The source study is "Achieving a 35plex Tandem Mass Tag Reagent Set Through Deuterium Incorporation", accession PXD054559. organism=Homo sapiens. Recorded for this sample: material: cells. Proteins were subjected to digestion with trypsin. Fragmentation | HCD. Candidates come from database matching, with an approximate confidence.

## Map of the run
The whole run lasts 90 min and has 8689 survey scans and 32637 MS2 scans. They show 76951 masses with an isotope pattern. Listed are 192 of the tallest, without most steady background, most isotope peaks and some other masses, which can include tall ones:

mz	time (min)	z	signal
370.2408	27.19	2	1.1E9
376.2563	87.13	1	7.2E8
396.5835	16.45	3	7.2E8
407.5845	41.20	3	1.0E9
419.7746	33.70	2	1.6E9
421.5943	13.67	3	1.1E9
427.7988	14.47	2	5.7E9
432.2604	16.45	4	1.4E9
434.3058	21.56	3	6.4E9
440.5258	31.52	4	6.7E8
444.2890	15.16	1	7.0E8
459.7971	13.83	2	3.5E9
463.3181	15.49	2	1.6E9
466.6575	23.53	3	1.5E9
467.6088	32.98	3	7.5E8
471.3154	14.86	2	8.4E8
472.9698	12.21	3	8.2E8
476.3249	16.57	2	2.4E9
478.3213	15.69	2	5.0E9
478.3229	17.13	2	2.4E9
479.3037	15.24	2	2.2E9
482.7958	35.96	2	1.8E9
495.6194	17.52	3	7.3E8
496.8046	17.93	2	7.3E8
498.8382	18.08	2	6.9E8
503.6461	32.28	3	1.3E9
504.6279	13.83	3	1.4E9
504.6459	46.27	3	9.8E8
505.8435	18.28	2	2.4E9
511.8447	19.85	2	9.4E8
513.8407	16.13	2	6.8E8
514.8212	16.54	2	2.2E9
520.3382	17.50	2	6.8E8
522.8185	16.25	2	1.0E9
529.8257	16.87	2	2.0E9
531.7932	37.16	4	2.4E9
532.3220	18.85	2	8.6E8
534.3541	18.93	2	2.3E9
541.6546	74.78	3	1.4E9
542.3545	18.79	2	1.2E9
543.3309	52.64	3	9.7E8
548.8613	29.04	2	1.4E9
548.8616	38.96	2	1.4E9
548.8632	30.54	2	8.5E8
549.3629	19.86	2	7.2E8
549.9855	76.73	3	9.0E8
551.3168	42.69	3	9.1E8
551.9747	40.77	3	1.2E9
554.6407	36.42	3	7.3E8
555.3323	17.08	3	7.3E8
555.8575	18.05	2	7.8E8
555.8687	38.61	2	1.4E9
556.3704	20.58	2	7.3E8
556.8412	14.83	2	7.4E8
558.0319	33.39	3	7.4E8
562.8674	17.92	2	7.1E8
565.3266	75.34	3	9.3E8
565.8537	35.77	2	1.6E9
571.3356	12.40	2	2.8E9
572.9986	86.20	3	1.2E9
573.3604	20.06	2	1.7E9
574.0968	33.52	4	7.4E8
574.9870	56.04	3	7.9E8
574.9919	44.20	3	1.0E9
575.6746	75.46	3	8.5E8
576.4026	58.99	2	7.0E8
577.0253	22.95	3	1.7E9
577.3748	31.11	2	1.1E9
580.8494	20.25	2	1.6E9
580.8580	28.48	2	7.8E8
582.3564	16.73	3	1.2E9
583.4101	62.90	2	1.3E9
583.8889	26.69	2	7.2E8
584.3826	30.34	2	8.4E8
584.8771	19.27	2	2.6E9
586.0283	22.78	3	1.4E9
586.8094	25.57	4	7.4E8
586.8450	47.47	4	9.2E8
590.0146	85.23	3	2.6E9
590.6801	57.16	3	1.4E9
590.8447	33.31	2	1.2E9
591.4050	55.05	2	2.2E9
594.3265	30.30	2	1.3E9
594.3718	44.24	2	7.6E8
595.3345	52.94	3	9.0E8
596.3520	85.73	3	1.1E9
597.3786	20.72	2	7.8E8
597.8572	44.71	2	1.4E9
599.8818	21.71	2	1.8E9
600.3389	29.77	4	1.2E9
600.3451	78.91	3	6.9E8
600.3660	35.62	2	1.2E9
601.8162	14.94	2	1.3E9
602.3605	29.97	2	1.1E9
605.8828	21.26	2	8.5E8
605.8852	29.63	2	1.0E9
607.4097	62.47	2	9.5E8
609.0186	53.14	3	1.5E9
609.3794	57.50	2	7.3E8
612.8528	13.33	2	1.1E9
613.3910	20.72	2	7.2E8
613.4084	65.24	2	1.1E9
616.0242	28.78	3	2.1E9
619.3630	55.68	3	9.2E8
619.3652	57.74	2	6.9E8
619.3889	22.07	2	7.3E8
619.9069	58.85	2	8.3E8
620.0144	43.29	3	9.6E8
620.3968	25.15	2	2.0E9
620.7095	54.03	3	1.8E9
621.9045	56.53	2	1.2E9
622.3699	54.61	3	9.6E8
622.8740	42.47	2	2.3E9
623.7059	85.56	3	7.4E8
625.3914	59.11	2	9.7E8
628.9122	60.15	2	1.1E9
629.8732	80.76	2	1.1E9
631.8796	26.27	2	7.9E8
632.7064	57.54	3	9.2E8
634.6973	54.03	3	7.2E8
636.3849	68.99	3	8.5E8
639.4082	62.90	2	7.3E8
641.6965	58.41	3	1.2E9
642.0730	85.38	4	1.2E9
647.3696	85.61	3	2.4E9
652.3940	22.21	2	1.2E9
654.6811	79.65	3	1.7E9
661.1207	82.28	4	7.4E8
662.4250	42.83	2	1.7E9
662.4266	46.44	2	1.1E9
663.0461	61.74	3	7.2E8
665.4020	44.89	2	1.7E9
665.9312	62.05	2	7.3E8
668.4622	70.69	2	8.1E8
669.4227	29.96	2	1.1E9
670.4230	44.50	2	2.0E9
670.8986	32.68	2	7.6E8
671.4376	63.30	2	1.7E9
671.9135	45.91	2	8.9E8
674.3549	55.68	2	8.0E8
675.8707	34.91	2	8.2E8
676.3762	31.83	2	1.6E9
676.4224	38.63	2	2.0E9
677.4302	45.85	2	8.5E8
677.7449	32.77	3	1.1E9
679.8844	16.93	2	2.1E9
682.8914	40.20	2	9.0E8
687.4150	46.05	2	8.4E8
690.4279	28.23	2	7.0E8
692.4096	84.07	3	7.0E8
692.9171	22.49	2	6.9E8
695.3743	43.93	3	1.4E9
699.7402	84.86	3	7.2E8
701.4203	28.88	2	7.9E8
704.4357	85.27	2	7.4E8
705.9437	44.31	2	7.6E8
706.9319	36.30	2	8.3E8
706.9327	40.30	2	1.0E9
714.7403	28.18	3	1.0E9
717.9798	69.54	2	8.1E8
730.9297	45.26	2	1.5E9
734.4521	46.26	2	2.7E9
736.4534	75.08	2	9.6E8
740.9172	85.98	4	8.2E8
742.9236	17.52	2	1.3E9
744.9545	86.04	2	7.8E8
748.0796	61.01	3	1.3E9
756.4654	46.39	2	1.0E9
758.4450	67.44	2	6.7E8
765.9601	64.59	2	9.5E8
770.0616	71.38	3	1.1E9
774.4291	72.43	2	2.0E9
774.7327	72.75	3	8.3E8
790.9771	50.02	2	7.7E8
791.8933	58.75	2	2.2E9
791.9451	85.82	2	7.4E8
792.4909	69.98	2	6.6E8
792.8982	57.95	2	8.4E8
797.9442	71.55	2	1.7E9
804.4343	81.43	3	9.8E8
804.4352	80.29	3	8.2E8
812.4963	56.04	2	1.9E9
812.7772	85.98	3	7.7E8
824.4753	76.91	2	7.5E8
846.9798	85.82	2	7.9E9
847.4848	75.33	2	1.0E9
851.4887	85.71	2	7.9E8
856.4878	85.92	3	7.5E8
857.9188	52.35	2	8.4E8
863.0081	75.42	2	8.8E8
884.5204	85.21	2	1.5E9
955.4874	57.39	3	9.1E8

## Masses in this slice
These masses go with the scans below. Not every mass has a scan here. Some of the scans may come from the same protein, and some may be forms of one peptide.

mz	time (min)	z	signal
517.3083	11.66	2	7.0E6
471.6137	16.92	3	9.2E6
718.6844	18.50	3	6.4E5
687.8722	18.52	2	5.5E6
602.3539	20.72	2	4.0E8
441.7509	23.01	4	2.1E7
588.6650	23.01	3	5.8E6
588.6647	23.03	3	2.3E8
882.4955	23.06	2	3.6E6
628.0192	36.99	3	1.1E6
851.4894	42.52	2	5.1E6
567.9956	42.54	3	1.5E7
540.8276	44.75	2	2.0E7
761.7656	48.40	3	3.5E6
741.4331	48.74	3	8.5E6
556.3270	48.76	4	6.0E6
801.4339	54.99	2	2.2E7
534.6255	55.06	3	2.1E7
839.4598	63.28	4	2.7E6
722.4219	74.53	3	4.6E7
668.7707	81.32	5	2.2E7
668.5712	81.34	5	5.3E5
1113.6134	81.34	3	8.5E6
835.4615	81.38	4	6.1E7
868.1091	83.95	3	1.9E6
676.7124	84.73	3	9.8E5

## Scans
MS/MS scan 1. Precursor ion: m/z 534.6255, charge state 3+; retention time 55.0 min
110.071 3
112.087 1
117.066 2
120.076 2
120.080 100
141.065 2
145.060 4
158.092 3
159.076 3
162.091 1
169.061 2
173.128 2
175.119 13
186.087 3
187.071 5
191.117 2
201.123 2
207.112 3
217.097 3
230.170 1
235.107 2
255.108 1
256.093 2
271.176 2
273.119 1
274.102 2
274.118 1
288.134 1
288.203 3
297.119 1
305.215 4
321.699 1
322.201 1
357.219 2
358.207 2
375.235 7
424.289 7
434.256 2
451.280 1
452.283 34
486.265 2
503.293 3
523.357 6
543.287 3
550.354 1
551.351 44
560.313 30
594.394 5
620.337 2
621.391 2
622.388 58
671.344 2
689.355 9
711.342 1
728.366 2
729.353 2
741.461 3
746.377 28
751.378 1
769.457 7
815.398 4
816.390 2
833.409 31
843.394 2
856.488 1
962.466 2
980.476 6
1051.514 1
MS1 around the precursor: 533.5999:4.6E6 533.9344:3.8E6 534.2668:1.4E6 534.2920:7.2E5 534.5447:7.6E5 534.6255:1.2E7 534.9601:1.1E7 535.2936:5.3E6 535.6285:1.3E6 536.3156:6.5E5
Sequence: (tmtpro)-FVAFSGEGQSLR
Match confidence: 99%
From: Ubiquitin recognition factor in ER-associated degradation protein 1 (UFD1, Q92890)
Interpreted peaks: 112.087 = imm. R-NH3; 117.066 = int(SG-CO); 120.080 = imm. F; 145.060 = int(SG); 158.092 = y1-NH3; 159.076 = int(GE-CO); 169.061 = int(GE-H2O); 173.128 = int(SL-CO); 175.119 = y1; 186.087 = int(GQ); 187.071 = int(GE); 201.123 = int(SL); 207.112 = int(FS-CO); 217.097 = int(FS-H2O); 235.107 = int(FS); 255.108 = int(GQS-H2O); 256.093 = int(SGE-H2O); 271.176 = y2-NH3; 273.119 = int(GQS); 274.102 = int(SGE); 288.203 = y2; 305.215 = whole tag; 358.207 = y3-NH3; 375.235 = y3; 424.289 = a1; 452.283 = b1; 486.265 = y4-NH3; 503.293 = y4; 523.357 = a2; 543.287 = y5-NH3; 551.351 = b2; 560.313 = y5; 594.394 = a3; 622.388 = b3; 671.344 = y6-H2O; 689.355 = y6; 728.366 = y7-H2O; 729.353 = y7-NH3; 741.461 = a4; 746.377 = y7; 769.457 = b4; 815.398 = y8-H2O; 816.390 = y8-NH3; 833.409 = y8; 856.488 = b5; 962.466 = y9-H2O; 980.476 = y9; 1051.514 = y10

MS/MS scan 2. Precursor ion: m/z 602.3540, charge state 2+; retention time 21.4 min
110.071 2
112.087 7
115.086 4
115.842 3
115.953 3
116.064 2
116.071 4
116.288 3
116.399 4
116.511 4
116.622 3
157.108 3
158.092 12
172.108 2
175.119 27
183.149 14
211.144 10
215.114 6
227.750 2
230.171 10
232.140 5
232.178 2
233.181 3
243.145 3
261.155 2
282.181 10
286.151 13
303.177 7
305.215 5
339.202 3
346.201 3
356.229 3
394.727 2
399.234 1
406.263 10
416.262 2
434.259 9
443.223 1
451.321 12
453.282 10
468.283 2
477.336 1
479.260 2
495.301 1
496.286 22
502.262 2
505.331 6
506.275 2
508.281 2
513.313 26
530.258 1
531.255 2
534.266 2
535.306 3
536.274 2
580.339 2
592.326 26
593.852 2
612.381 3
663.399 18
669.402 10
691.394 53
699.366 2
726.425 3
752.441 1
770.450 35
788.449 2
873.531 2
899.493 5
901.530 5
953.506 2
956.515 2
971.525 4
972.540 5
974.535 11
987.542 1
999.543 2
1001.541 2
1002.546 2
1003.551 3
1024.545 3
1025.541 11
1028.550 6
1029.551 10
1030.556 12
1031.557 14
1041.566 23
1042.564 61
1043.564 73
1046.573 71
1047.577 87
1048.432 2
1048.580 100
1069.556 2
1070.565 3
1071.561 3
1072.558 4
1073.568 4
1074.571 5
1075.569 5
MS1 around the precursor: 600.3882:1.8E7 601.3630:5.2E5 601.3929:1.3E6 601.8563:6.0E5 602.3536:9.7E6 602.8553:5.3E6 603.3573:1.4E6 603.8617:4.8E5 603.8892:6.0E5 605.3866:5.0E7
Sequence: (tmtpro)-ETGVPIAGR
Match confidence: 99%
From: C-1-tetrahydrofolate synthase, cytoplasmic (MTHFD1, P11586)
Interpreted peaks: 112.087 = imm. R-NH3; 157.108 = y1-H2O; 158.092 = y1-NH3; 175.119 = y1; 215.114 = y2-NH3; 232.140 = y2; 282.181 = int(PIA); 286.151 = y3-NH3; 303.177 = y3; 305.215 = whole tag; 339.202 = int(PIAG); 399.234 = y4-NH3; 406.263 = a1; 416.262 = y4; 434.259 = b1; 496.286 = y5-NH3; 513.313 = y5; 535.306 = b2; 592.326 = b3; 612.381 = y6; 663.399 = a4; 669.402 = y7; 691.394 = b4; 752.441 = y8-H2O; 770.450 = y8; 788.449 = b5; 873.531 = a6; 901.530 = b6

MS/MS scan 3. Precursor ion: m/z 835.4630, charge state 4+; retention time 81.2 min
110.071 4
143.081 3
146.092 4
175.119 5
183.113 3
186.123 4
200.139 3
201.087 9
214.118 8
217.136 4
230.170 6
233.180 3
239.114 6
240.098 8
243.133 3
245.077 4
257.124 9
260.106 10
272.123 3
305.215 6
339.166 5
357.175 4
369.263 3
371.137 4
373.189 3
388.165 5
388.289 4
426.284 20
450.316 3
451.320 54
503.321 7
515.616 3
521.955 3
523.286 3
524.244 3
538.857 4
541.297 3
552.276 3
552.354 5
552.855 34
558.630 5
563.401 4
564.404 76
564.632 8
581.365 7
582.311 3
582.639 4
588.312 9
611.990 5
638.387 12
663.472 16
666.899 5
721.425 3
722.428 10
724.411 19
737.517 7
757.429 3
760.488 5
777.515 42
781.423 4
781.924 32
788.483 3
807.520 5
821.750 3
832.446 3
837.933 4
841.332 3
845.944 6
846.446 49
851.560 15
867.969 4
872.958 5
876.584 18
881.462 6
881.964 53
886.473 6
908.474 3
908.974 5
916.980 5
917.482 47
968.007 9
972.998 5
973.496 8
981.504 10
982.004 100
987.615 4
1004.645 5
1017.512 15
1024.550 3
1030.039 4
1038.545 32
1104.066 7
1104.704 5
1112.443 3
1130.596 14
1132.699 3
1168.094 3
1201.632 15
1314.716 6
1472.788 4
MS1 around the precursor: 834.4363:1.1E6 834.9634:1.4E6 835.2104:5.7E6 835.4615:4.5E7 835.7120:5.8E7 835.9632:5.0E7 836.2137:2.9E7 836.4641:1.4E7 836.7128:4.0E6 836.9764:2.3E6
Sequence: (tmtpro)-K(tmtpro)NPGVGNGDDEAAELMQQVNVLK(tmtpro)
Match confidence: 99%
From: Microtubule-associated protein RP/EB family member 1 (MAPRE1, Q15691)
Interpreted peaks: 143.081 = int(AA); 186.123 = int(VN-CO); 201.087 = int(EA); 214.118 = int(VN); 243.133 = int(EL); 245.077 = int(DE); 257.124 = int(QQ); 260.106 = int(MQ); 272.123 = int(EAA); 305.215 = whole tag; 369.263 = b1(2+); 373.189 = int(LMQ); 388.165 = int(MQQ); 426.284 = b2(2+); 451.320 = y1; 503.321 = b4(2+); 552.855 = b5(2+); 564.404 = y2; 581.365 = b6(2+); 638.387 = b7(2+); 663.472 = y3; 666.899 = b8(2+); 724.411 = b9(2+); 737.517 = b1; 760.488 = y4-NH3; 777.515 = y4; 781.924 = b10(2+); 837.933 = b11-NH3(2+); 846.446 = b11(2+); 851.560 = b2; 872.958 = b12-H2O(2+); 876.584 = y5; 881.964 = b12(2+); 908.474 = b13-H2O(2+); 908.974 = b13-NH3(2+); 917.482 = b13(2+); 972.998 = b14-H2O(2+); 973.496 = b14-NH3(2+); 982.004 = b14(2+); 987.615 = b4-H2O; 1004.645 = y6; 1030.039 = b15-NH3(2+); 1038.545 = b15(2+); 1104.066 = b16(2+); 1104.704 = b5; 1132.699 = y7; 1168.094 = b17(2+)

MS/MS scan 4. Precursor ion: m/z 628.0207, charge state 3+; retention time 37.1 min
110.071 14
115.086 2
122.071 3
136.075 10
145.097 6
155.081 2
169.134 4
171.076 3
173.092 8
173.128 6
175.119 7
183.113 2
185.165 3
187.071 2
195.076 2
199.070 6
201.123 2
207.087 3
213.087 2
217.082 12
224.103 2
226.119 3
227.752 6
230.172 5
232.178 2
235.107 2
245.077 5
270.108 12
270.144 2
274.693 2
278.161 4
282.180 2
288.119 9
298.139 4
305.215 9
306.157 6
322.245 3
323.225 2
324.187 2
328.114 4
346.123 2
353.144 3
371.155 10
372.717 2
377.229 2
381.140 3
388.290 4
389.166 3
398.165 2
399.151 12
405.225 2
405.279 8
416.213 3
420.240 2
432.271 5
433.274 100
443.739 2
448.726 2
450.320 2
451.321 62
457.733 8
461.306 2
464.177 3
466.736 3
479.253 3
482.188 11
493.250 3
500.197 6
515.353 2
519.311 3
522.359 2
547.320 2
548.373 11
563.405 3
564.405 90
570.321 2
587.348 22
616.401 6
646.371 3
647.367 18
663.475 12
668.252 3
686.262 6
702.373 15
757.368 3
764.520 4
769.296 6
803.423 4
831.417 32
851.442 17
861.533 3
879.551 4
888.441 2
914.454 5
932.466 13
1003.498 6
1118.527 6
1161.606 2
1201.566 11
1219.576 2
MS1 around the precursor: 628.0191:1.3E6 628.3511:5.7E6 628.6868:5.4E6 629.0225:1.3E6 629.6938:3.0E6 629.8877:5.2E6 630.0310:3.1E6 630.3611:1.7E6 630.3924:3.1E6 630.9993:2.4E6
Sequence: (tmtpro)-QPGN(deam)ETADTVLK(tmtpro)
Match confidence: 99%
From: Prefoldin subunit 3 (VBP1, P61758)
Interpreted peaks: 145.097 = int(TA-CO); 155.081 = int(PG); 173.092 = int(TA); 173.128 = int(TV-CO); 183.113 = int(TV-H2O); 187.071 = int(AD); 199.070 = int(DT-H2O); 201.123 = int(TV); 217.082 = int(DT); 245.077 = int(N(deam)E); 270.108 = int(PGN(deam)); 288.119 = int(TAD); 305.215 = whole tag; 328.114 = int(N(deam)ET-H2O); 346.123 = int(N(deam)ET); 389.166 = int(TADT); 399.151 = int(PGN(deam)E); 405.279 = a1; 433.274 = b1; 451.321 = y1; 500.197 = int(PGN(deam)ET); 564.405 = y2; 570.321 = b3-NH3; 587.348 = b3; 663.475 = y3; 702.373 = b4; 764.520 = y4; 803.423 = a5; 831.417 = b5; 861.533 = y5-H2O; 879.551 = y5; 914.454 = b6-H2O; 932.466 = b6; 1003.498 = b7; 1118.527 = b8; 1201.566 = b9-H2O; 1219.576 = b9

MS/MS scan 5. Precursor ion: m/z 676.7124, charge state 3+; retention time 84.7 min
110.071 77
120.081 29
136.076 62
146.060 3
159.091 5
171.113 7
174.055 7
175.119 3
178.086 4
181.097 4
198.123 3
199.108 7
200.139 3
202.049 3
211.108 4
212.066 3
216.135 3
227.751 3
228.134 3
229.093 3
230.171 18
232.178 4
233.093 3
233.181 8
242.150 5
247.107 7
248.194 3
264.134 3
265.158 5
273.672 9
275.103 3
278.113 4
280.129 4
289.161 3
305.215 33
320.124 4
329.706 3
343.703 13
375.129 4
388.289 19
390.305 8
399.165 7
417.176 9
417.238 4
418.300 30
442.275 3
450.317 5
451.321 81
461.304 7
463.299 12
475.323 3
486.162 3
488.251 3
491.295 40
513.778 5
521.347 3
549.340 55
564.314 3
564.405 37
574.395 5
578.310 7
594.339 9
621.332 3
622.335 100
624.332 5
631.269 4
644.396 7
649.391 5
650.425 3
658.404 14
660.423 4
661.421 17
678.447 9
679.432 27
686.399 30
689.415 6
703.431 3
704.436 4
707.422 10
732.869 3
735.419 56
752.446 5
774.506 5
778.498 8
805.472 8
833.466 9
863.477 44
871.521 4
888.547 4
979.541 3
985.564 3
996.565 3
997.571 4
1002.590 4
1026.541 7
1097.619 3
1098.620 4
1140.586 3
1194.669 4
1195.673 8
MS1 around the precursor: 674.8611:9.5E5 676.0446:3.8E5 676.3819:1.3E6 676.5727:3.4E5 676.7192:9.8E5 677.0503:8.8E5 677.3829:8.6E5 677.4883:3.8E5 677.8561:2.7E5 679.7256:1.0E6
Sequence: (tmtpro)-WMIQYNNLN(-nh3)LK(tmtpro)
Match confidence: 70%
From: C-1-tetrahydrofolate synthase, cytoplasmic (MTHFD1, P11586), if the peptide is right
Interpreted peaks: 136.076 = imm. Y; 159.091 = imm. W; 200.139 = int(NL-CO); 211.108 = int(LN(-nh3)); 228.134 = int(NL); 229.093 = int(NN); 242.150 = int(IQ); 278.113 = int(YN); 305.215 = whole tag; 451.321 = y1; 463.299 = a1; 491.295 = b1; 564.405 = y2; 594.339 = a2; 622.335 = b2; 644.396 = y3-NH3; 661.421 = y3; 707.422 = a3; 735.419 = b3; 774.506 = y4; 863.477 = b4; 871.521 = y5-NH3; 888.547 = y5; 985.564 = y6-NH3; 1002.590 = y6; 1026.541 = b5; 1140.586 = b6

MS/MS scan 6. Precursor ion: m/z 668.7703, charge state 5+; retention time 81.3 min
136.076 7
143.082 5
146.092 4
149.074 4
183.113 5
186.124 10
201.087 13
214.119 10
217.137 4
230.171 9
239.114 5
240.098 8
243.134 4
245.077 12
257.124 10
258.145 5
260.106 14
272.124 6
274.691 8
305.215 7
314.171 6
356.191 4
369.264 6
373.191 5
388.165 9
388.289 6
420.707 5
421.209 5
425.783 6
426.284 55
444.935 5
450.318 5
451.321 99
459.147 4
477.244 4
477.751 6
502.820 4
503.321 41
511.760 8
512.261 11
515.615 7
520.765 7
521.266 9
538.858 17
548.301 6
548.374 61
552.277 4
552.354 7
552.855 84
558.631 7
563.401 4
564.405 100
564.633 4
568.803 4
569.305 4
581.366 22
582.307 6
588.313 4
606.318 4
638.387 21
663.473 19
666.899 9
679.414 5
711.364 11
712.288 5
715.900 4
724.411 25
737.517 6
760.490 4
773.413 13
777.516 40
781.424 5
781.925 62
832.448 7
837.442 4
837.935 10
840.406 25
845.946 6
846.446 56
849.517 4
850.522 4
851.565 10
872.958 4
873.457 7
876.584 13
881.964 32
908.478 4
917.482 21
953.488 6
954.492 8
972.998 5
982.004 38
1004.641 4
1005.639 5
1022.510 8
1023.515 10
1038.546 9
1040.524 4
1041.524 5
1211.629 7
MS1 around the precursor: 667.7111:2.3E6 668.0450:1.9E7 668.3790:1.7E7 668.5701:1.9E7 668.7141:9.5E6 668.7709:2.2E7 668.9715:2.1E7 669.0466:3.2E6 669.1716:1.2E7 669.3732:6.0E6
Sequence: (tmtpro)-K(tmtpro)NPGVGNGDDEAAELMQQVNVLK(tmtpro) at M+1
Match confidence: 98%
From: Microtubule-associated protein RP/EB family member 1 (MAPRE1, Q15691)
Interpreted peaks: 143.082 = int(AA); 186.124 = int(VN-CO); 201.087 = int(EA); 214.119 = int(VN); 243.134 = int(EL); 245.077 = int(DE); 257.124 = int(QQ); 260.106 = int(MQ); 272.124 = int(EAA); 305.215 = whole tag; 314.171 = int(AEL); 356.191 = int(QQV); 369.264 = b1(2+); 373.191 = int(LMQ); 388.165 = int(MQQ); 426.284 = b2(2+); 451.321 = y1; 502.820 = y6(2+); 503.321 = b4(2+); 521.266 = y22(5+); 552.855 = b5(2+); 564.405 = y2; 581.366 = b6(2+); 638.387 = b7(2+); 663.473 = y3; 666.899 = b8(2+); 715.900 = b9-NH3(2+); 724.411 = b9(2+); 737.517 = b1; 760.490 = y4-NH3; 773.413 = b10-NH3(2+); 777.516 = y4; 781.925 = b10(2+); 837.442 = b11-H2O(2+); 837.935 = b11-NH3(2+); 846.446 = b11(2+); 851.565 = b2; 872.958 = b12-H2O(2+); 873.457 = b12-NH3(2+); 876.584 = y5; 881.964 = b12(2+); 908.478 = b13-H2O(2+); 917.482 = b13(2+); 972.998 = b14-H2O(2+); 982.004 = b14(2+); 1004.641 = y6; 1005.639 = b4; 1038.546 = b15(2+)

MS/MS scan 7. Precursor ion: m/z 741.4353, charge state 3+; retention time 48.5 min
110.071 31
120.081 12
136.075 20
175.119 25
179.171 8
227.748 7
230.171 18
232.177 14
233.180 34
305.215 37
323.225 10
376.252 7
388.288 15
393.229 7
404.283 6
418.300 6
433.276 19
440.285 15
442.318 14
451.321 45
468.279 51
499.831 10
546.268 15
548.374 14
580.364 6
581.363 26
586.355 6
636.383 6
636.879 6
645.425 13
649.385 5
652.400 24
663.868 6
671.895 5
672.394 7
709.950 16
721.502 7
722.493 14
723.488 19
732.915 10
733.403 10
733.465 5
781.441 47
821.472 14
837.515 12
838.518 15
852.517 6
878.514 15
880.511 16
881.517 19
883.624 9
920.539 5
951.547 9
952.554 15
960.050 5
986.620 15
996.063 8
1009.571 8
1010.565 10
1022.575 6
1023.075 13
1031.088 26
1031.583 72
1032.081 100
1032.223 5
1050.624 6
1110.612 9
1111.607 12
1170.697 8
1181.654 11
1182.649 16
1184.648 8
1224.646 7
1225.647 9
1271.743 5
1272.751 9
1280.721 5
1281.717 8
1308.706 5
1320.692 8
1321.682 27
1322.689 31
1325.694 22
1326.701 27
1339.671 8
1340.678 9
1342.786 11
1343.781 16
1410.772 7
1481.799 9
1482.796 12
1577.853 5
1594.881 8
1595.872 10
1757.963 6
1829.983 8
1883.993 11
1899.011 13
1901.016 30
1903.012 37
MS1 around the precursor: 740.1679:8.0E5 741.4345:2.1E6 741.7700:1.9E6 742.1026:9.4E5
Sequence: (tmtpro)-YLAEVATGDDK(tmtpro)K(tmtpro)
Match confidence: 99%
From: 14-3-3 protein sigma (SFN, P31947)
Interpreted peaks: 136.075 = imm. Y; 305.215 = whole tag; 440.285 = a1; 442.318 = y2(2+); 451.321 = y1; 468.279 = b1; 499.831 = y3(2+); 581.363 = b2; 636.383 = y6(2+); 636.879 = y6(2+) M+1; 652.400 = b3; 671.895 = y7(2+); 672.394 = y7(2+) M+1; 781.441 = b4; 821.472 = y10(2+); 852.517 = a5; 880.511 = b5; 883.624 = y2; 951.547 = b6; 1170.697 = y5; 1224.646 = b9; 1225.647 = b9 M+1; 1271.743 = y6; 1339.671 = b10; 1340.678 = b10 M+1; 1342.786 = y7; 1343.781 = y7 M+1

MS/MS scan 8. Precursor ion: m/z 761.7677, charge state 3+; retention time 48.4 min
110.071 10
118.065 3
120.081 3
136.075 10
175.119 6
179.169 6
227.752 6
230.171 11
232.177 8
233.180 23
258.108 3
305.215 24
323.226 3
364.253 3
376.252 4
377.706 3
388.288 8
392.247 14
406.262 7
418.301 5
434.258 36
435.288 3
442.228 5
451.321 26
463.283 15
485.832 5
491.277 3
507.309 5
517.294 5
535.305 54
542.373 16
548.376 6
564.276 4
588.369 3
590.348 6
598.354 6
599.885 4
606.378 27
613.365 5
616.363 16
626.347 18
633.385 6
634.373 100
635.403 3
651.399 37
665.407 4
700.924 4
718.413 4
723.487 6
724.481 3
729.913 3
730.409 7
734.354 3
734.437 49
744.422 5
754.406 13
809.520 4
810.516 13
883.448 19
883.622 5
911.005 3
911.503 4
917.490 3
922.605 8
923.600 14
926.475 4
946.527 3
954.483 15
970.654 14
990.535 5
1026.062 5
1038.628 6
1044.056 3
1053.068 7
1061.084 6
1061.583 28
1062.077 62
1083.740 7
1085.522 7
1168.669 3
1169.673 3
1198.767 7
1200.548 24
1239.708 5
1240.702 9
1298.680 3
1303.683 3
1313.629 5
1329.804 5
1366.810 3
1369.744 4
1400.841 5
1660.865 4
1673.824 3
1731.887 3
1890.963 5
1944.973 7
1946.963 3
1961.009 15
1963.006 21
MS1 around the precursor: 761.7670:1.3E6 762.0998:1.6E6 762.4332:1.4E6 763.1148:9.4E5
Sequence: (tmtpro)-SAYQEAMDISK(tmtpro)K(tmtpro)
Match confidence: 99%
From: 14-3-3 protein sigma (SFN, P31947)
Interpreted peaks: 136.075 = imm. Y; 305.215 = whole tag; 364.253 = a1; 392.247 = b1; 435.288 = a2; 451.321 = y1; 463.283 = b2; 485.832 = y3(2+); 542.373 = y4(2+); 598.354 = a3; 599.885 = y5(2+); 626.347 = b3; 665.407 = y6(2+); 700.924 = y7(2+); 754.406 = b4; 883.448 = b5; 883.622 = y2; 911.005 = y10(2+); 911.503 = y10(2+) M+1; 946.527 = y11(2+); 954.483 = b6; 970.654 = y3; 1083.740 = y4; 1085.522 = b7; 1198.767 = y5; 1200.548 = b8; 1313.629 = b9; 1329.804 = y6; 1400.841 = y7

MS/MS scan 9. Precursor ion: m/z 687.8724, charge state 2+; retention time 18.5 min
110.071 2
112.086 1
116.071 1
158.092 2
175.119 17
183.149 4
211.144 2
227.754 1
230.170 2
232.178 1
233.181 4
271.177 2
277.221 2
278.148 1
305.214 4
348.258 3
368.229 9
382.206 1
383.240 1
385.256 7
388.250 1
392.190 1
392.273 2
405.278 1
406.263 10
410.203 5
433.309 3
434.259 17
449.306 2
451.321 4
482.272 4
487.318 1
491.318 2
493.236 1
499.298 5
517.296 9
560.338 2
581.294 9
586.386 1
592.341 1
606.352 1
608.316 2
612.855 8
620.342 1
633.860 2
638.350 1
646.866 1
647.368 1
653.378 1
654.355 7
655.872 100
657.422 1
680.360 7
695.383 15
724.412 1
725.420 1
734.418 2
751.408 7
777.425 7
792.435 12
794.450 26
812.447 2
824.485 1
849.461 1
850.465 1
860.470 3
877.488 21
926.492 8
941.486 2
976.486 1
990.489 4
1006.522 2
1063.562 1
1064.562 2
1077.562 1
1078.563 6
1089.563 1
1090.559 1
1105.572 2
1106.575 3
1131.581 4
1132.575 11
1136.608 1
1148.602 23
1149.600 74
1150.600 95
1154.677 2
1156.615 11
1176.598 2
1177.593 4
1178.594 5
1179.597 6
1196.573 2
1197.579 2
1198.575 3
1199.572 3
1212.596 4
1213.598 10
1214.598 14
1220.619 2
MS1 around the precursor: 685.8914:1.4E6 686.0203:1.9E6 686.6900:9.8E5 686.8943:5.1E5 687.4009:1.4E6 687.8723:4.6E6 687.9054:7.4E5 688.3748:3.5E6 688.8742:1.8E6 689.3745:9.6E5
Sequence: (tmtpro)-EM(ox)PPTNPIR
Match confidence: 95%
From: 14-3-3 protein sigma (SFN, P31947)
Interpreted peaks: 112.086 = imm. R-NH3; 158.092 = y1-NH3; 175.119 = y1; 271.177 = y2-NH3; 305.214 = whole tag; 368.229 = y3-NH3; 385.256 = y3; 406.263 = a1; 434.259 = b1; 482.272 = y4-NH3; 499.298 = y4; 517.296 = b2-CH4SO; 581.294 = b2; 655.872 = p-CH4SO(2+); 777.425 = y7-NH3; 794.450 = y7; 812.447 = b5-CH4SO; 877.488 = y8-CH4SO; 926.492 = b6-CH4SO; 941.486 = y8; 990.489 = b6

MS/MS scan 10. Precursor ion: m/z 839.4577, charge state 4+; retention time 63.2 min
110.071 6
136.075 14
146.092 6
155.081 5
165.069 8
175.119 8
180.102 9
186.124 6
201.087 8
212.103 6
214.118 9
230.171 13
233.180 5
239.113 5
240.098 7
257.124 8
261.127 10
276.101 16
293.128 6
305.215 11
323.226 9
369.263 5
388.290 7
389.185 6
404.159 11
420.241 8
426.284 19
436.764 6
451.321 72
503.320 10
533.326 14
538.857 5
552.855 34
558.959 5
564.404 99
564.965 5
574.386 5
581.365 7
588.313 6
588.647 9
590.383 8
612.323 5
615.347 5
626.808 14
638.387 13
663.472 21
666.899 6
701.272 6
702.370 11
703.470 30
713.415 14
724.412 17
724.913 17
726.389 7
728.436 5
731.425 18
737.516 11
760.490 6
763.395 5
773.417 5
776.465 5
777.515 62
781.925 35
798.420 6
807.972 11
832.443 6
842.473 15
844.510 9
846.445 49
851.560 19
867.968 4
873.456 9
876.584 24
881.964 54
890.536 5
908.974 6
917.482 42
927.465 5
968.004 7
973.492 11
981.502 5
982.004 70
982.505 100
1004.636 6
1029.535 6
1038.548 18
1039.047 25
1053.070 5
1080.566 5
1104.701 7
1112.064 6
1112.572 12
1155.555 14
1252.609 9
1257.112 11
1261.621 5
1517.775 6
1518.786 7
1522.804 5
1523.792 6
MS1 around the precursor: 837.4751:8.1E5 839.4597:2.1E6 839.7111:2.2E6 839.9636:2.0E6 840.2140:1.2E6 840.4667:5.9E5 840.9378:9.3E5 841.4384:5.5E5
Compared with scan 3, this peptide measures about 15.98 Da heavier. Shared peaks include that scan's b14(2+), b15(2+), y1, y2, y3, y4, y5 and y6. Shifted by that mass, divided by the ion's charge: scan 3's b16(2+) to 1112.064.
Sequence: (tmtpro)-K(tmtpro)NPGVGNGDDEAAELM(ox)QQVNVLK(tmtpro)
Match confidence: 99%
From: Microtubule-associated protein RP/EB family member 1 (MAPRE1, Q15691)
Interpreted peaks: 155.081 = int(PG); 186.124 = int(VN-CO); 201.087 = int(EA); 212.103 = int(NP); 214.118 = int(VN); 257.124 = int(QQ); 261.127 = int(LM(ox)); 276.101 = int(M(ox)Q); 305.215 = whole tag; 369.263 = b1(2+); 389.185 = int(LM(ox)Q); 404.159 = int(M(ox)QQ); 426.284 = b2(2+); 451.321 = y1; 503.320 = b4(2+); 552.855 = b5(2+); 564.404 = y2; 581.365 = b6(2+); 638.387 = b7(2+); 663.472 = y3; 666.899 = b8(2+); 724.412 = b9(2+); 724.913 = b9(2+) M+1; 737.516 = b1; 760.490 = y4-NH3; 773.417 = b10-NH3(2+); 777.515 = y4; 781.925 = b10(2+); 846.445 = b11(2+); 851.560 = b2; 873.456 = b12-NH3(2+); 876.584 = y5; 881.964 = b12(2+); 908.974 = b13-NH3(2+); 917.482 = b13(2+); 973.492 = b14-NH3(2+); 982.004 = b14(2+); 982.505 = b14(2+) M+1; 1004.636 = y6; 1029.535 = b15-H2O(2+); 1038.548 = b15(2+); 1039.047 = b15(2+) M+1; 1104.701 = b5; 1112.064 = b16(2+); 1112.572 = b16(2+) M+1

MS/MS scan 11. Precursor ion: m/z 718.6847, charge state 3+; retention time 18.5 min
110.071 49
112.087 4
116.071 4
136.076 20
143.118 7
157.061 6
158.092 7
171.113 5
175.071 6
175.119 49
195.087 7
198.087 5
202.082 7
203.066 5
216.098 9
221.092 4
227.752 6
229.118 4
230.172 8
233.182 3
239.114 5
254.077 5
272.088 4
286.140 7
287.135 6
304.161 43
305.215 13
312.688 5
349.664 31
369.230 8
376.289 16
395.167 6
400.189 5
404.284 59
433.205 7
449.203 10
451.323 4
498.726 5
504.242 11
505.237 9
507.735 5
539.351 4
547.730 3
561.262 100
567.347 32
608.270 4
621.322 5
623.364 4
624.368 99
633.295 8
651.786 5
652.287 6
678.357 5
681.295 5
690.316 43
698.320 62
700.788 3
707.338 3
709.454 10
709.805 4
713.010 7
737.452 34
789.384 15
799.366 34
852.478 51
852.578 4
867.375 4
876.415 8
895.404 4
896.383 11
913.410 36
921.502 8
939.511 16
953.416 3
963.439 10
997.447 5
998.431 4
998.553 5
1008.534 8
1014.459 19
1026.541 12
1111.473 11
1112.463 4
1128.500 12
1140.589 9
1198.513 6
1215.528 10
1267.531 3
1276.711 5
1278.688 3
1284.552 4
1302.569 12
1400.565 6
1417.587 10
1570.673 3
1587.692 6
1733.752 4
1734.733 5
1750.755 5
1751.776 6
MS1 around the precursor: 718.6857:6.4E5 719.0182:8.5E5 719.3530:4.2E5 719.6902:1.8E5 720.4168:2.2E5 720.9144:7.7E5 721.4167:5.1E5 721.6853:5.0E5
Sequence: (tmtpro)-VYGIDSSNTNTHGAEER
Match confidence: 99%
From: Probable methyltransferase-like protein 25 (METTL25, Q8N6Q8)
Interpreted peaks: 110.071 = imm. H; 112.087 = imm. R-NH3; 136.076 = imm. Y; 143.118 = int(GI-CO); 157.061 = int(SS-H2O); 158.092 = y1-NH3; 171.113 = int(GI); 175.071 = int(SS); 175.119 = y1; 195.087 = int(HG); 198.087 = int(NT-H2O); 202.082 = int(SN); 203.066 = int(DS); 216.098 = int(NT); 221.092 = int(YG); 229.118 = int(ID); 239.114 = int(TH); 286.140 = int(GID); 287.135 = y2-NH3; 304.161 = y2; 305.215 = whole tag; 349.664 = y6(2+); 376.289 = a1; 395.167 = int(HGAE); 400.189 = y7(2+); 404.284 = b1; 433.205 = y3; 449.203 = int(YGID); 498.726 = y9-H2O(2+); 504.242 = y4; 507.735 = y9(2+); 539.351 = a2; 561.262 = y5; 567.347 = b2; 608.270 = y11(2+); 624.368 = b3; 651.786 = y12(2+); 652.287 = y12(2+) M+1; 681.295 = y6-NH3; 698.320 = y6; 700.788 = y13-NH3(2+); 709.454 = a4; 713.010 = p-NH3(3+); 737.452 = b4; 799.366 = y7; 852.478 = b5; 867.375 = y16-NH3(2+); 895.404 = y8-H2O; 896.383 = y8-NH3; 913.410 = y8; 921.502 = b6-H2O; 939.511 = b6; 998.553 = a7; 1008.534 = b7-H2O; 1014.459 = y9; 1026.541 = b7; 1111.473 = y10-NH3; 1128.500 = y10; 1140.589 = b8; 1198.513 = y11-NH3; 1215.528 = y11; 1284.552 = y12-H2O; 1302.569 = y12; 1400.565 = y13-NH3; 1417.587 = y13; 1570.673 = y15-NH3; 1587.692 = y15; 1733.752 = y16-NH3; 1750.755 = y16

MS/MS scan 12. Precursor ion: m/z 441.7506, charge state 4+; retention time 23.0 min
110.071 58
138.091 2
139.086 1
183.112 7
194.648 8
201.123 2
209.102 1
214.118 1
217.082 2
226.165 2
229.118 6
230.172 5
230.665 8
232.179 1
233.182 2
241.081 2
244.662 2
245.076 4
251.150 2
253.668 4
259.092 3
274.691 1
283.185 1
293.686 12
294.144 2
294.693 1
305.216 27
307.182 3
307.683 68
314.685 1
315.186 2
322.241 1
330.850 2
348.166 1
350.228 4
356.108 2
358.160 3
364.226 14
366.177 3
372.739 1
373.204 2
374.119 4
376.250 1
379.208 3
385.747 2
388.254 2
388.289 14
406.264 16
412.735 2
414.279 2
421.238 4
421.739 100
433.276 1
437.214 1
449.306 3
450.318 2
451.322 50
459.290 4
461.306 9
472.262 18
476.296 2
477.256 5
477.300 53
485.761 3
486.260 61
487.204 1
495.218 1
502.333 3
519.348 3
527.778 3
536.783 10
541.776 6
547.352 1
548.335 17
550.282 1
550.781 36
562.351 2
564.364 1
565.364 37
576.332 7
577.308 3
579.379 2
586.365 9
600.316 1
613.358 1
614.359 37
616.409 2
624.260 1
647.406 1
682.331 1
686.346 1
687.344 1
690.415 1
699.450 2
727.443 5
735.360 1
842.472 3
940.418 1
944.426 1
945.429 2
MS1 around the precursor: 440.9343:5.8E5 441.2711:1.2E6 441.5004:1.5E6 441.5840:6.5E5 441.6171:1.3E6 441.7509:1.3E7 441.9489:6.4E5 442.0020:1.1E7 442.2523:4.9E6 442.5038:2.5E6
Sequence: (tmtpro)-TAHLDEEVNK(tmtpro)
Match confidence: 99%
From: C-1-tetrahydrofolate synthase, cytoplasmic (MTHFD1, P11586)
Interpreted peaks: 110.071 = imm. H; 201.123 = int(LD-CO); 209.102 = int(AH); 214.118 = int(VN); 217.082 = int(DE-CO); 226.165 = y1(2+); 229.118 = int(LD); 241.081 = int(EE-H2O); 245.076 = int(DE); 251.150 = int(HL); 259.092 = int(EE); 283.185 = y2(2+); 305.216 = whole tag; 307.683 = b3(2+); 356.108 = int(DEE-H2O); 358.160 = int(LDE); 364.226 = b4(2+); 366.177 = int(HLD); 374.119 = int(DEE); 406.264 = b1; 412.735 = b5-H2O(2+); 421.739 = b5(2+); 437.214 = int(AHLD); 449.306 = a2; 451.322 = y1; 459.290 = b2-H2O; 477.256 = b6-H2O(2+); 477.300 = b2; 486.260 = b6(2+); 487.204 = int(LDEE); 495.218 = int(HLDE); 541.776 = b7-H2O(2+); 547.352 = y2-H2O; 548.335 = y2-NH3; 550.781 = b7(2+); 565.364 = y2; 586.365 = a3; 600.316 = b8(2+); 614.359 = b3; 647.406 = y3-NH3; 699.450 = a4; 727.443 = b4; 842.472 = b5

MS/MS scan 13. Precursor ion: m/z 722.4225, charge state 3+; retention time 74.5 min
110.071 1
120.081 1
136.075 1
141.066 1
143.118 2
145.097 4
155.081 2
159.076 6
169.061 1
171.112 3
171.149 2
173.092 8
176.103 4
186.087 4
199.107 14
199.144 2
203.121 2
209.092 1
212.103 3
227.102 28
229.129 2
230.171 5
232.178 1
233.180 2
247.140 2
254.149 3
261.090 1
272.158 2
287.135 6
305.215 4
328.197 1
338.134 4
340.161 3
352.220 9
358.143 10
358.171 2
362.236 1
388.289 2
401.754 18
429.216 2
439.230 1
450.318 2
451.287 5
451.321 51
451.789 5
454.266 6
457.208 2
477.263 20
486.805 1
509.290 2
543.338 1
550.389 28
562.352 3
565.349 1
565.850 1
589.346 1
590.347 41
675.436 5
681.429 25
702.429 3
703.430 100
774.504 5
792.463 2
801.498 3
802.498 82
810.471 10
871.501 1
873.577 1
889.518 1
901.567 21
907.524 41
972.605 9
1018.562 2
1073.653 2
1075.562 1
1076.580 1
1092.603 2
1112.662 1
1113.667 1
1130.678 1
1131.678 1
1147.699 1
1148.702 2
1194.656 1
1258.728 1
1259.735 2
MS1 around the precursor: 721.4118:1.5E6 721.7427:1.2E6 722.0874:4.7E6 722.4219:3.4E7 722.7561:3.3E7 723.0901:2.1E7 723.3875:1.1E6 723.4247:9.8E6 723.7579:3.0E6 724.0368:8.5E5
Sequence: (tmtpro)-GDILVVATGQPEMVK(tmtpro)
Match confidence: 99%
From: C-1-tetrahydrofolate synthase, cytoplasmic (MTHFD1, P11586)
Interpreted peaks: 141.066 = int(TG-H2O); 143.118 = int(VA-CO); 145.097 = int(AT-CO); 155.081 = int(AT-H2O); 159.076 = int(TG); 171.112 = int(VA); 171.149 = int(VV-CO); 173.092 = int(AT); 186.087 = int(GQ); 199.107 = int(PE-CO); 199.144 = int(VV); 209.092 = int(PE-H2O); 227.102 = int(PE); 254.149 = int(VAT-H2O); 261.090 = int(EM); 272.158 = int(VAT); 287.135 = int(TGQ); 305.215 = whole tag; 358.143 = int(PEM); 358.171 = int(ATGQ); 362.236 = b1; 451.321 = y1; 454.266 = y5(2+); 457.208 = int(PEMV); 477.263 = b2; 509.290 = y6-H2O(2+); 550.389 = y2; 562.352 = a3; 590.347 = b3; 675.436 = a4; 681.429 = y3; 703.430 = b4; 774.504 = a5; 792.463 = y4-H2O; 802.498 = b5; 810.471 = y4; 873.577 = a6; 889.518 = y5-H2O; 901.567 = b6; 907.524 = y5; 972.605 = b7; 1018.562 = y6-NH3; 1073.653 = b8; 1092.603 = y7; 1112.662 = b9-H2O; 1113.667 = b9-H2O M+1; 1130.678 = b9; 1131.678 = b9 M+1; 1258.728 = b10; 1259.735 = b10 M+1

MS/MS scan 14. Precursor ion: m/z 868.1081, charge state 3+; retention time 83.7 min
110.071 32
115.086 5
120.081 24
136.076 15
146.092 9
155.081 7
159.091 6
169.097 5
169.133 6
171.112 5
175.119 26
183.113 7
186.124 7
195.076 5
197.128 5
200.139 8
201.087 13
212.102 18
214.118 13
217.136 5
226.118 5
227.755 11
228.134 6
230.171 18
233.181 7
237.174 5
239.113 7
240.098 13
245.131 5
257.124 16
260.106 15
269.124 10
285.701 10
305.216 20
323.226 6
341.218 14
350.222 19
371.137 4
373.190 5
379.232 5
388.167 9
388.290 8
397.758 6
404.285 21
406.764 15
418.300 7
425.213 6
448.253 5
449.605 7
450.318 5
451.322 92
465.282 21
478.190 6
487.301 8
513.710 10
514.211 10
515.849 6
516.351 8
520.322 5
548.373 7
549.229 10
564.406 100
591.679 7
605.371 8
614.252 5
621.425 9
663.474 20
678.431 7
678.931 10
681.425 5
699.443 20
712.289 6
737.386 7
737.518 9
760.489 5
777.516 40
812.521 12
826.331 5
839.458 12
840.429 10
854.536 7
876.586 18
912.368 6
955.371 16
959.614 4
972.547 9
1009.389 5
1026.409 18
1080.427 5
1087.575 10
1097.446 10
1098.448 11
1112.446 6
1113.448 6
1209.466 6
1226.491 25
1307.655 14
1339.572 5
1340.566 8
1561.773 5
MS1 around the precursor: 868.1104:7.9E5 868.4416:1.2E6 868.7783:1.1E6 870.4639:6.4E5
Against scan 3, the neutral mass is about 736.52 Da lighter. Recurring here: that scan's y1, y2, y3, y4 and y5.
Sequence: NPGVGNGDDEAAELMQQVNVLK(tmtpro)
Match confidence: 99%
From: Microtubule-associated protein RP/EB family member 1 (MAPRE1, Q15691)
Interpreted peaks: 195.076 = b2-NH3; 212.102 = b2; 214.118 = int(GVG); 269.124 = b3; 305.216 = whole tag; 373.190 = int(LMQ); 388.167 = int(MQQ); 425.213 = b5; 451.322 = y1; 564.406 = y2; 663.474 = y3; 760.489 = y4-NH3; 777.516 = y4; 826.331 = b9; 876.586 = y5; 955.371 = b10; 1009.389 = b11-NH3; 1026.409 = b11; 1080.427 = b12-NH3; 1097.446 = b12; 1098.448 = b12 M+1; 1209.466 = b13-NH3; 1226.491 = b13; 1339.572 = b14; 1340.566 = b14 M+1

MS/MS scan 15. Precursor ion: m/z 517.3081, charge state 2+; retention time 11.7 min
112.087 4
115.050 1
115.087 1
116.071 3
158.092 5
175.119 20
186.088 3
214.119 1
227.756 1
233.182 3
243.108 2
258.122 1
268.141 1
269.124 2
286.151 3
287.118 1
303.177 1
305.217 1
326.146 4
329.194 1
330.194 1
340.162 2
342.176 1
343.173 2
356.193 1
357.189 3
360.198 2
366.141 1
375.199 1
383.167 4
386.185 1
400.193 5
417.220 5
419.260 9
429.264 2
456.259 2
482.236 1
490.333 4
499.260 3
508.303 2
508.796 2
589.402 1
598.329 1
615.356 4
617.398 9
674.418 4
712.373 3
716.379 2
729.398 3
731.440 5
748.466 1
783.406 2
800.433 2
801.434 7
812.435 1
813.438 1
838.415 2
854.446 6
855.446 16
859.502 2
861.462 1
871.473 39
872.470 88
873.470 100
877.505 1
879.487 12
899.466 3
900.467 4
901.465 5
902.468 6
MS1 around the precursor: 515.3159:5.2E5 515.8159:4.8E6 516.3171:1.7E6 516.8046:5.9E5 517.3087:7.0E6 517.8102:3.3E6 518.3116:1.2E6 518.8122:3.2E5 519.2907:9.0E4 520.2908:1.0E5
Sequence: (tmtpro)-NVVGGQR
Match confidence: 95%
From: 14-3-3 protein sigma (SFN, P31947)
Interpreted peaks: 112.087 = imm. R-NH3; 158.092 = y1-NH3; 175.119 = y1; 286.151 = y2-NH3; 303.177 = y2; 305.217 = whole tag; 343.173 = y3-NH3; 360.198 = y3; 400.193 = y4-NH3; 417.220 = y4; 419.260 = b1; 490.333 = a2; 499.260 = y5-NH3; 508.303 = p-H2O(2+); 508.796 = p-NH3(2+); 589.402 = a3; 598.329 = y6-NH3; 615.356 = y6; 617.398 = b3; 674.418 = b4; 731.440 = b5; 859.502 = b6

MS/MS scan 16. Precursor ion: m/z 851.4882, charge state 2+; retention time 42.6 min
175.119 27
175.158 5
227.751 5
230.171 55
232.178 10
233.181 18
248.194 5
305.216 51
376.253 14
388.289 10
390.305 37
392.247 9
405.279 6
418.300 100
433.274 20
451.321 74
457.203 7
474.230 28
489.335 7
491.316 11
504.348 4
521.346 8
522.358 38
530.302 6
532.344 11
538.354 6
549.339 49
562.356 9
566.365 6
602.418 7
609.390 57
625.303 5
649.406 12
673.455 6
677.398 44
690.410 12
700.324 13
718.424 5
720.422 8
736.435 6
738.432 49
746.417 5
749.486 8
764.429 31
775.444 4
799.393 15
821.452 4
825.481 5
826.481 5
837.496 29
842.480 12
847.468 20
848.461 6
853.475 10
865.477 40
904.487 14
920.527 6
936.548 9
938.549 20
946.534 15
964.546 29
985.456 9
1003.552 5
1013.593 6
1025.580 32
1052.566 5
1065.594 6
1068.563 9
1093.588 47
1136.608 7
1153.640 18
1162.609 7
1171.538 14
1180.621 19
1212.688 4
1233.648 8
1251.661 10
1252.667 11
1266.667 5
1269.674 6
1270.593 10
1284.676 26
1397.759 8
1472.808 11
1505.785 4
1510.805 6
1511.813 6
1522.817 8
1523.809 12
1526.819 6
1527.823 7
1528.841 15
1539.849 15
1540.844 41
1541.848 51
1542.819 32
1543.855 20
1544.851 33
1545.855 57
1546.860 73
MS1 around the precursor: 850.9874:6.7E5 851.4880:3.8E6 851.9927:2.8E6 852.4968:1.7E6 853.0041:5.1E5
Sequence: (tmtpro)-LMQSTVESAK(tmtpro)
Match confidence: 99%
From: C-1-tetrahydrofolate synthase, cytoplasmic (MTHFD1, P11586)
Interpreted peaks: 305.216 = whole tag; 390.305 = a1; 418.300 = b1; 451.321 = y1; 504.348 = y2-H2O; 521.346 = a2; 522.358 = y2; 549.339 = b2; 609.390 = y3; 649.406 = a3; 677.398 = b3; 720.422 = y4-H2O; 736.435 = a4; 738.432 = y4; 746.417 = b4-H2O; 764.429 = b4; 837.496 = y5; 842.480 = p-H2O(2+); 847.468 = b5-H2O; 865.477 = b5; 936.548 = a6; 938.549 = y6; 946.534 = b6-H2O; 964.546 = b6; 1025.580 = y7; 1065.594 = a7; 1093.588 = b7; 1136.608 = y8-NH3; 1153.640 = y8; 1162.609 = b8-H2O; 1180.621 = b8; 1233.648 = b9-H2O; 1251.661 = b9; 1252.667 = b9 M+1; 1266.667 = y9-H2O; 1284.676 = y9

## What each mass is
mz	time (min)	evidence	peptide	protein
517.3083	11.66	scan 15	(tmtpro)-NVVGGQR	SFN
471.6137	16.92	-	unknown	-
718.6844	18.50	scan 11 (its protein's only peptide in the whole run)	(tmtpro)-VYGIDSSNTNTHGAEER	METTL25 (rests on one peptide)
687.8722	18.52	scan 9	(tmtpro)-EM(ox)PPTNPIR	SFN
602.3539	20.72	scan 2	(tmtpro)-ETGVPIAGR	MTHFD1
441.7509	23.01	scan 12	(tmtpro)-TAHLDEEVNK(tmtpro)	MTHFD1
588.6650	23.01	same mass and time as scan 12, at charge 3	(tmtpro)-TAHLDEEVNK(tmtpro)	MTHFD1
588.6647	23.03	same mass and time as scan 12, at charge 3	(tmtpro)-TAHLDEEVNK(tmtpro)	MTHFD1
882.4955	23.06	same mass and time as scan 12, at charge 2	(tmtpro)-TAHLDEEVNK(tmtpro)	MTHFD1
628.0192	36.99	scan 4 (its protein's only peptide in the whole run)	(tmtpro)-QPGN(deam)ETADTVLK(tmtpro)	VBP1 (rests on one peptide)
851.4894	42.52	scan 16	(tmtpro)-LMQSTVESAK(tmtpro)	MTHFD1
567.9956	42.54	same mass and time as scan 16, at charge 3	(tmtpro)-LMQSTVESAK(tmtpro)	MTHFD1
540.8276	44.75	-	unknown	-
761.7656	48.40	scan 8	(tmtpro)-SAYQEAMDISK(tmtpro)K(tmtpro)	SFN
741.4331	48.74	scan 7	(tmtpro)-YLAEVATGDDK(tmtpro)K(tmtpro)	SFN
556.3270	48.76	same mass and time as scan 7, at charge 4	(tmtpro)-YLAEVATGDDK(tmtpro)K(tmtpro)	SFN
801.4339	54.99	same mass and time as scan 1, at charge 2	(tmtpro)-FVAFSGEGQSLR	UFD1
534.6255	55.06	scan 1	(tmtpro)-FVAFSGEGQSLR	UFD1
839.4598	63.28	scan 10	(tmtpro)-K(tmtpro)NPGVGNGDDEAAELM(ox)QQVNVLK(tmtpro)	MAPRE1
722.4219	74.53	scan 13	(tmtpro)-GDILVVATGQPEMVK(tmtpro)	MTHFD1
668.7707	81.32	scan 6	(tmtpro)-K(tmtpro)NPGVGNGDDEAAELMQQVNVLK(tmtpro) at M+1	MAPRE1
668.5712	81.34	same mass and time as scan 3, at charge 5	(tmtpro)-K(tmtpro)NPGVGNGDDEAAELMQQVNVLK(tmtpro)	MAPRE1
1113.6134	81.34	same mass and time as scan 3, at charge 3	(tmtpro)-K(tmtpro)NPGVGNGDDEAAELMQQVNVLK(tmtpro)	MAPRE1
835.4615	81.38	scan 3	(tmtpro)-K(tmtpro)NPGVGNGDDEAAELMQQVNVLK(tmtpro)	MAPRE1
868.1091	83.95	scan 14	NPGVGNGDDEAAELMQQVNVLK(tmtpro)	MAPRE1
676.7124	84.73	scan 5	(tmtpro)-WMIQYNNLN(-nh3)LK(tmtpro) (uncertain)	MTHFD1, if the peptide is right

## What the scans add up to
- Scans 2, 12, 13 and 16: 4 peptides of C-1-tetrahydrofolate synthase, cytoplasmic (MTHFD1, P11586). These scans cover residues 158-166, 199-223 and 283-292 of its 935 residues. Scan 5 may belong here too.
- Scans 3, 6, 10 and 14: 2 peptides of Microtubule-associated protein RP/EB family member 1 (MAPRE1, Q15691). These scans cover residues 182-204 of its 268 residues.
- Scans 7, 8, 9 and 15: 4 peptides of 14-3-3 protein sigma (SFN, P31947). These scans cover residues 50-56, 130-141 and 149-169 of its 248 residues.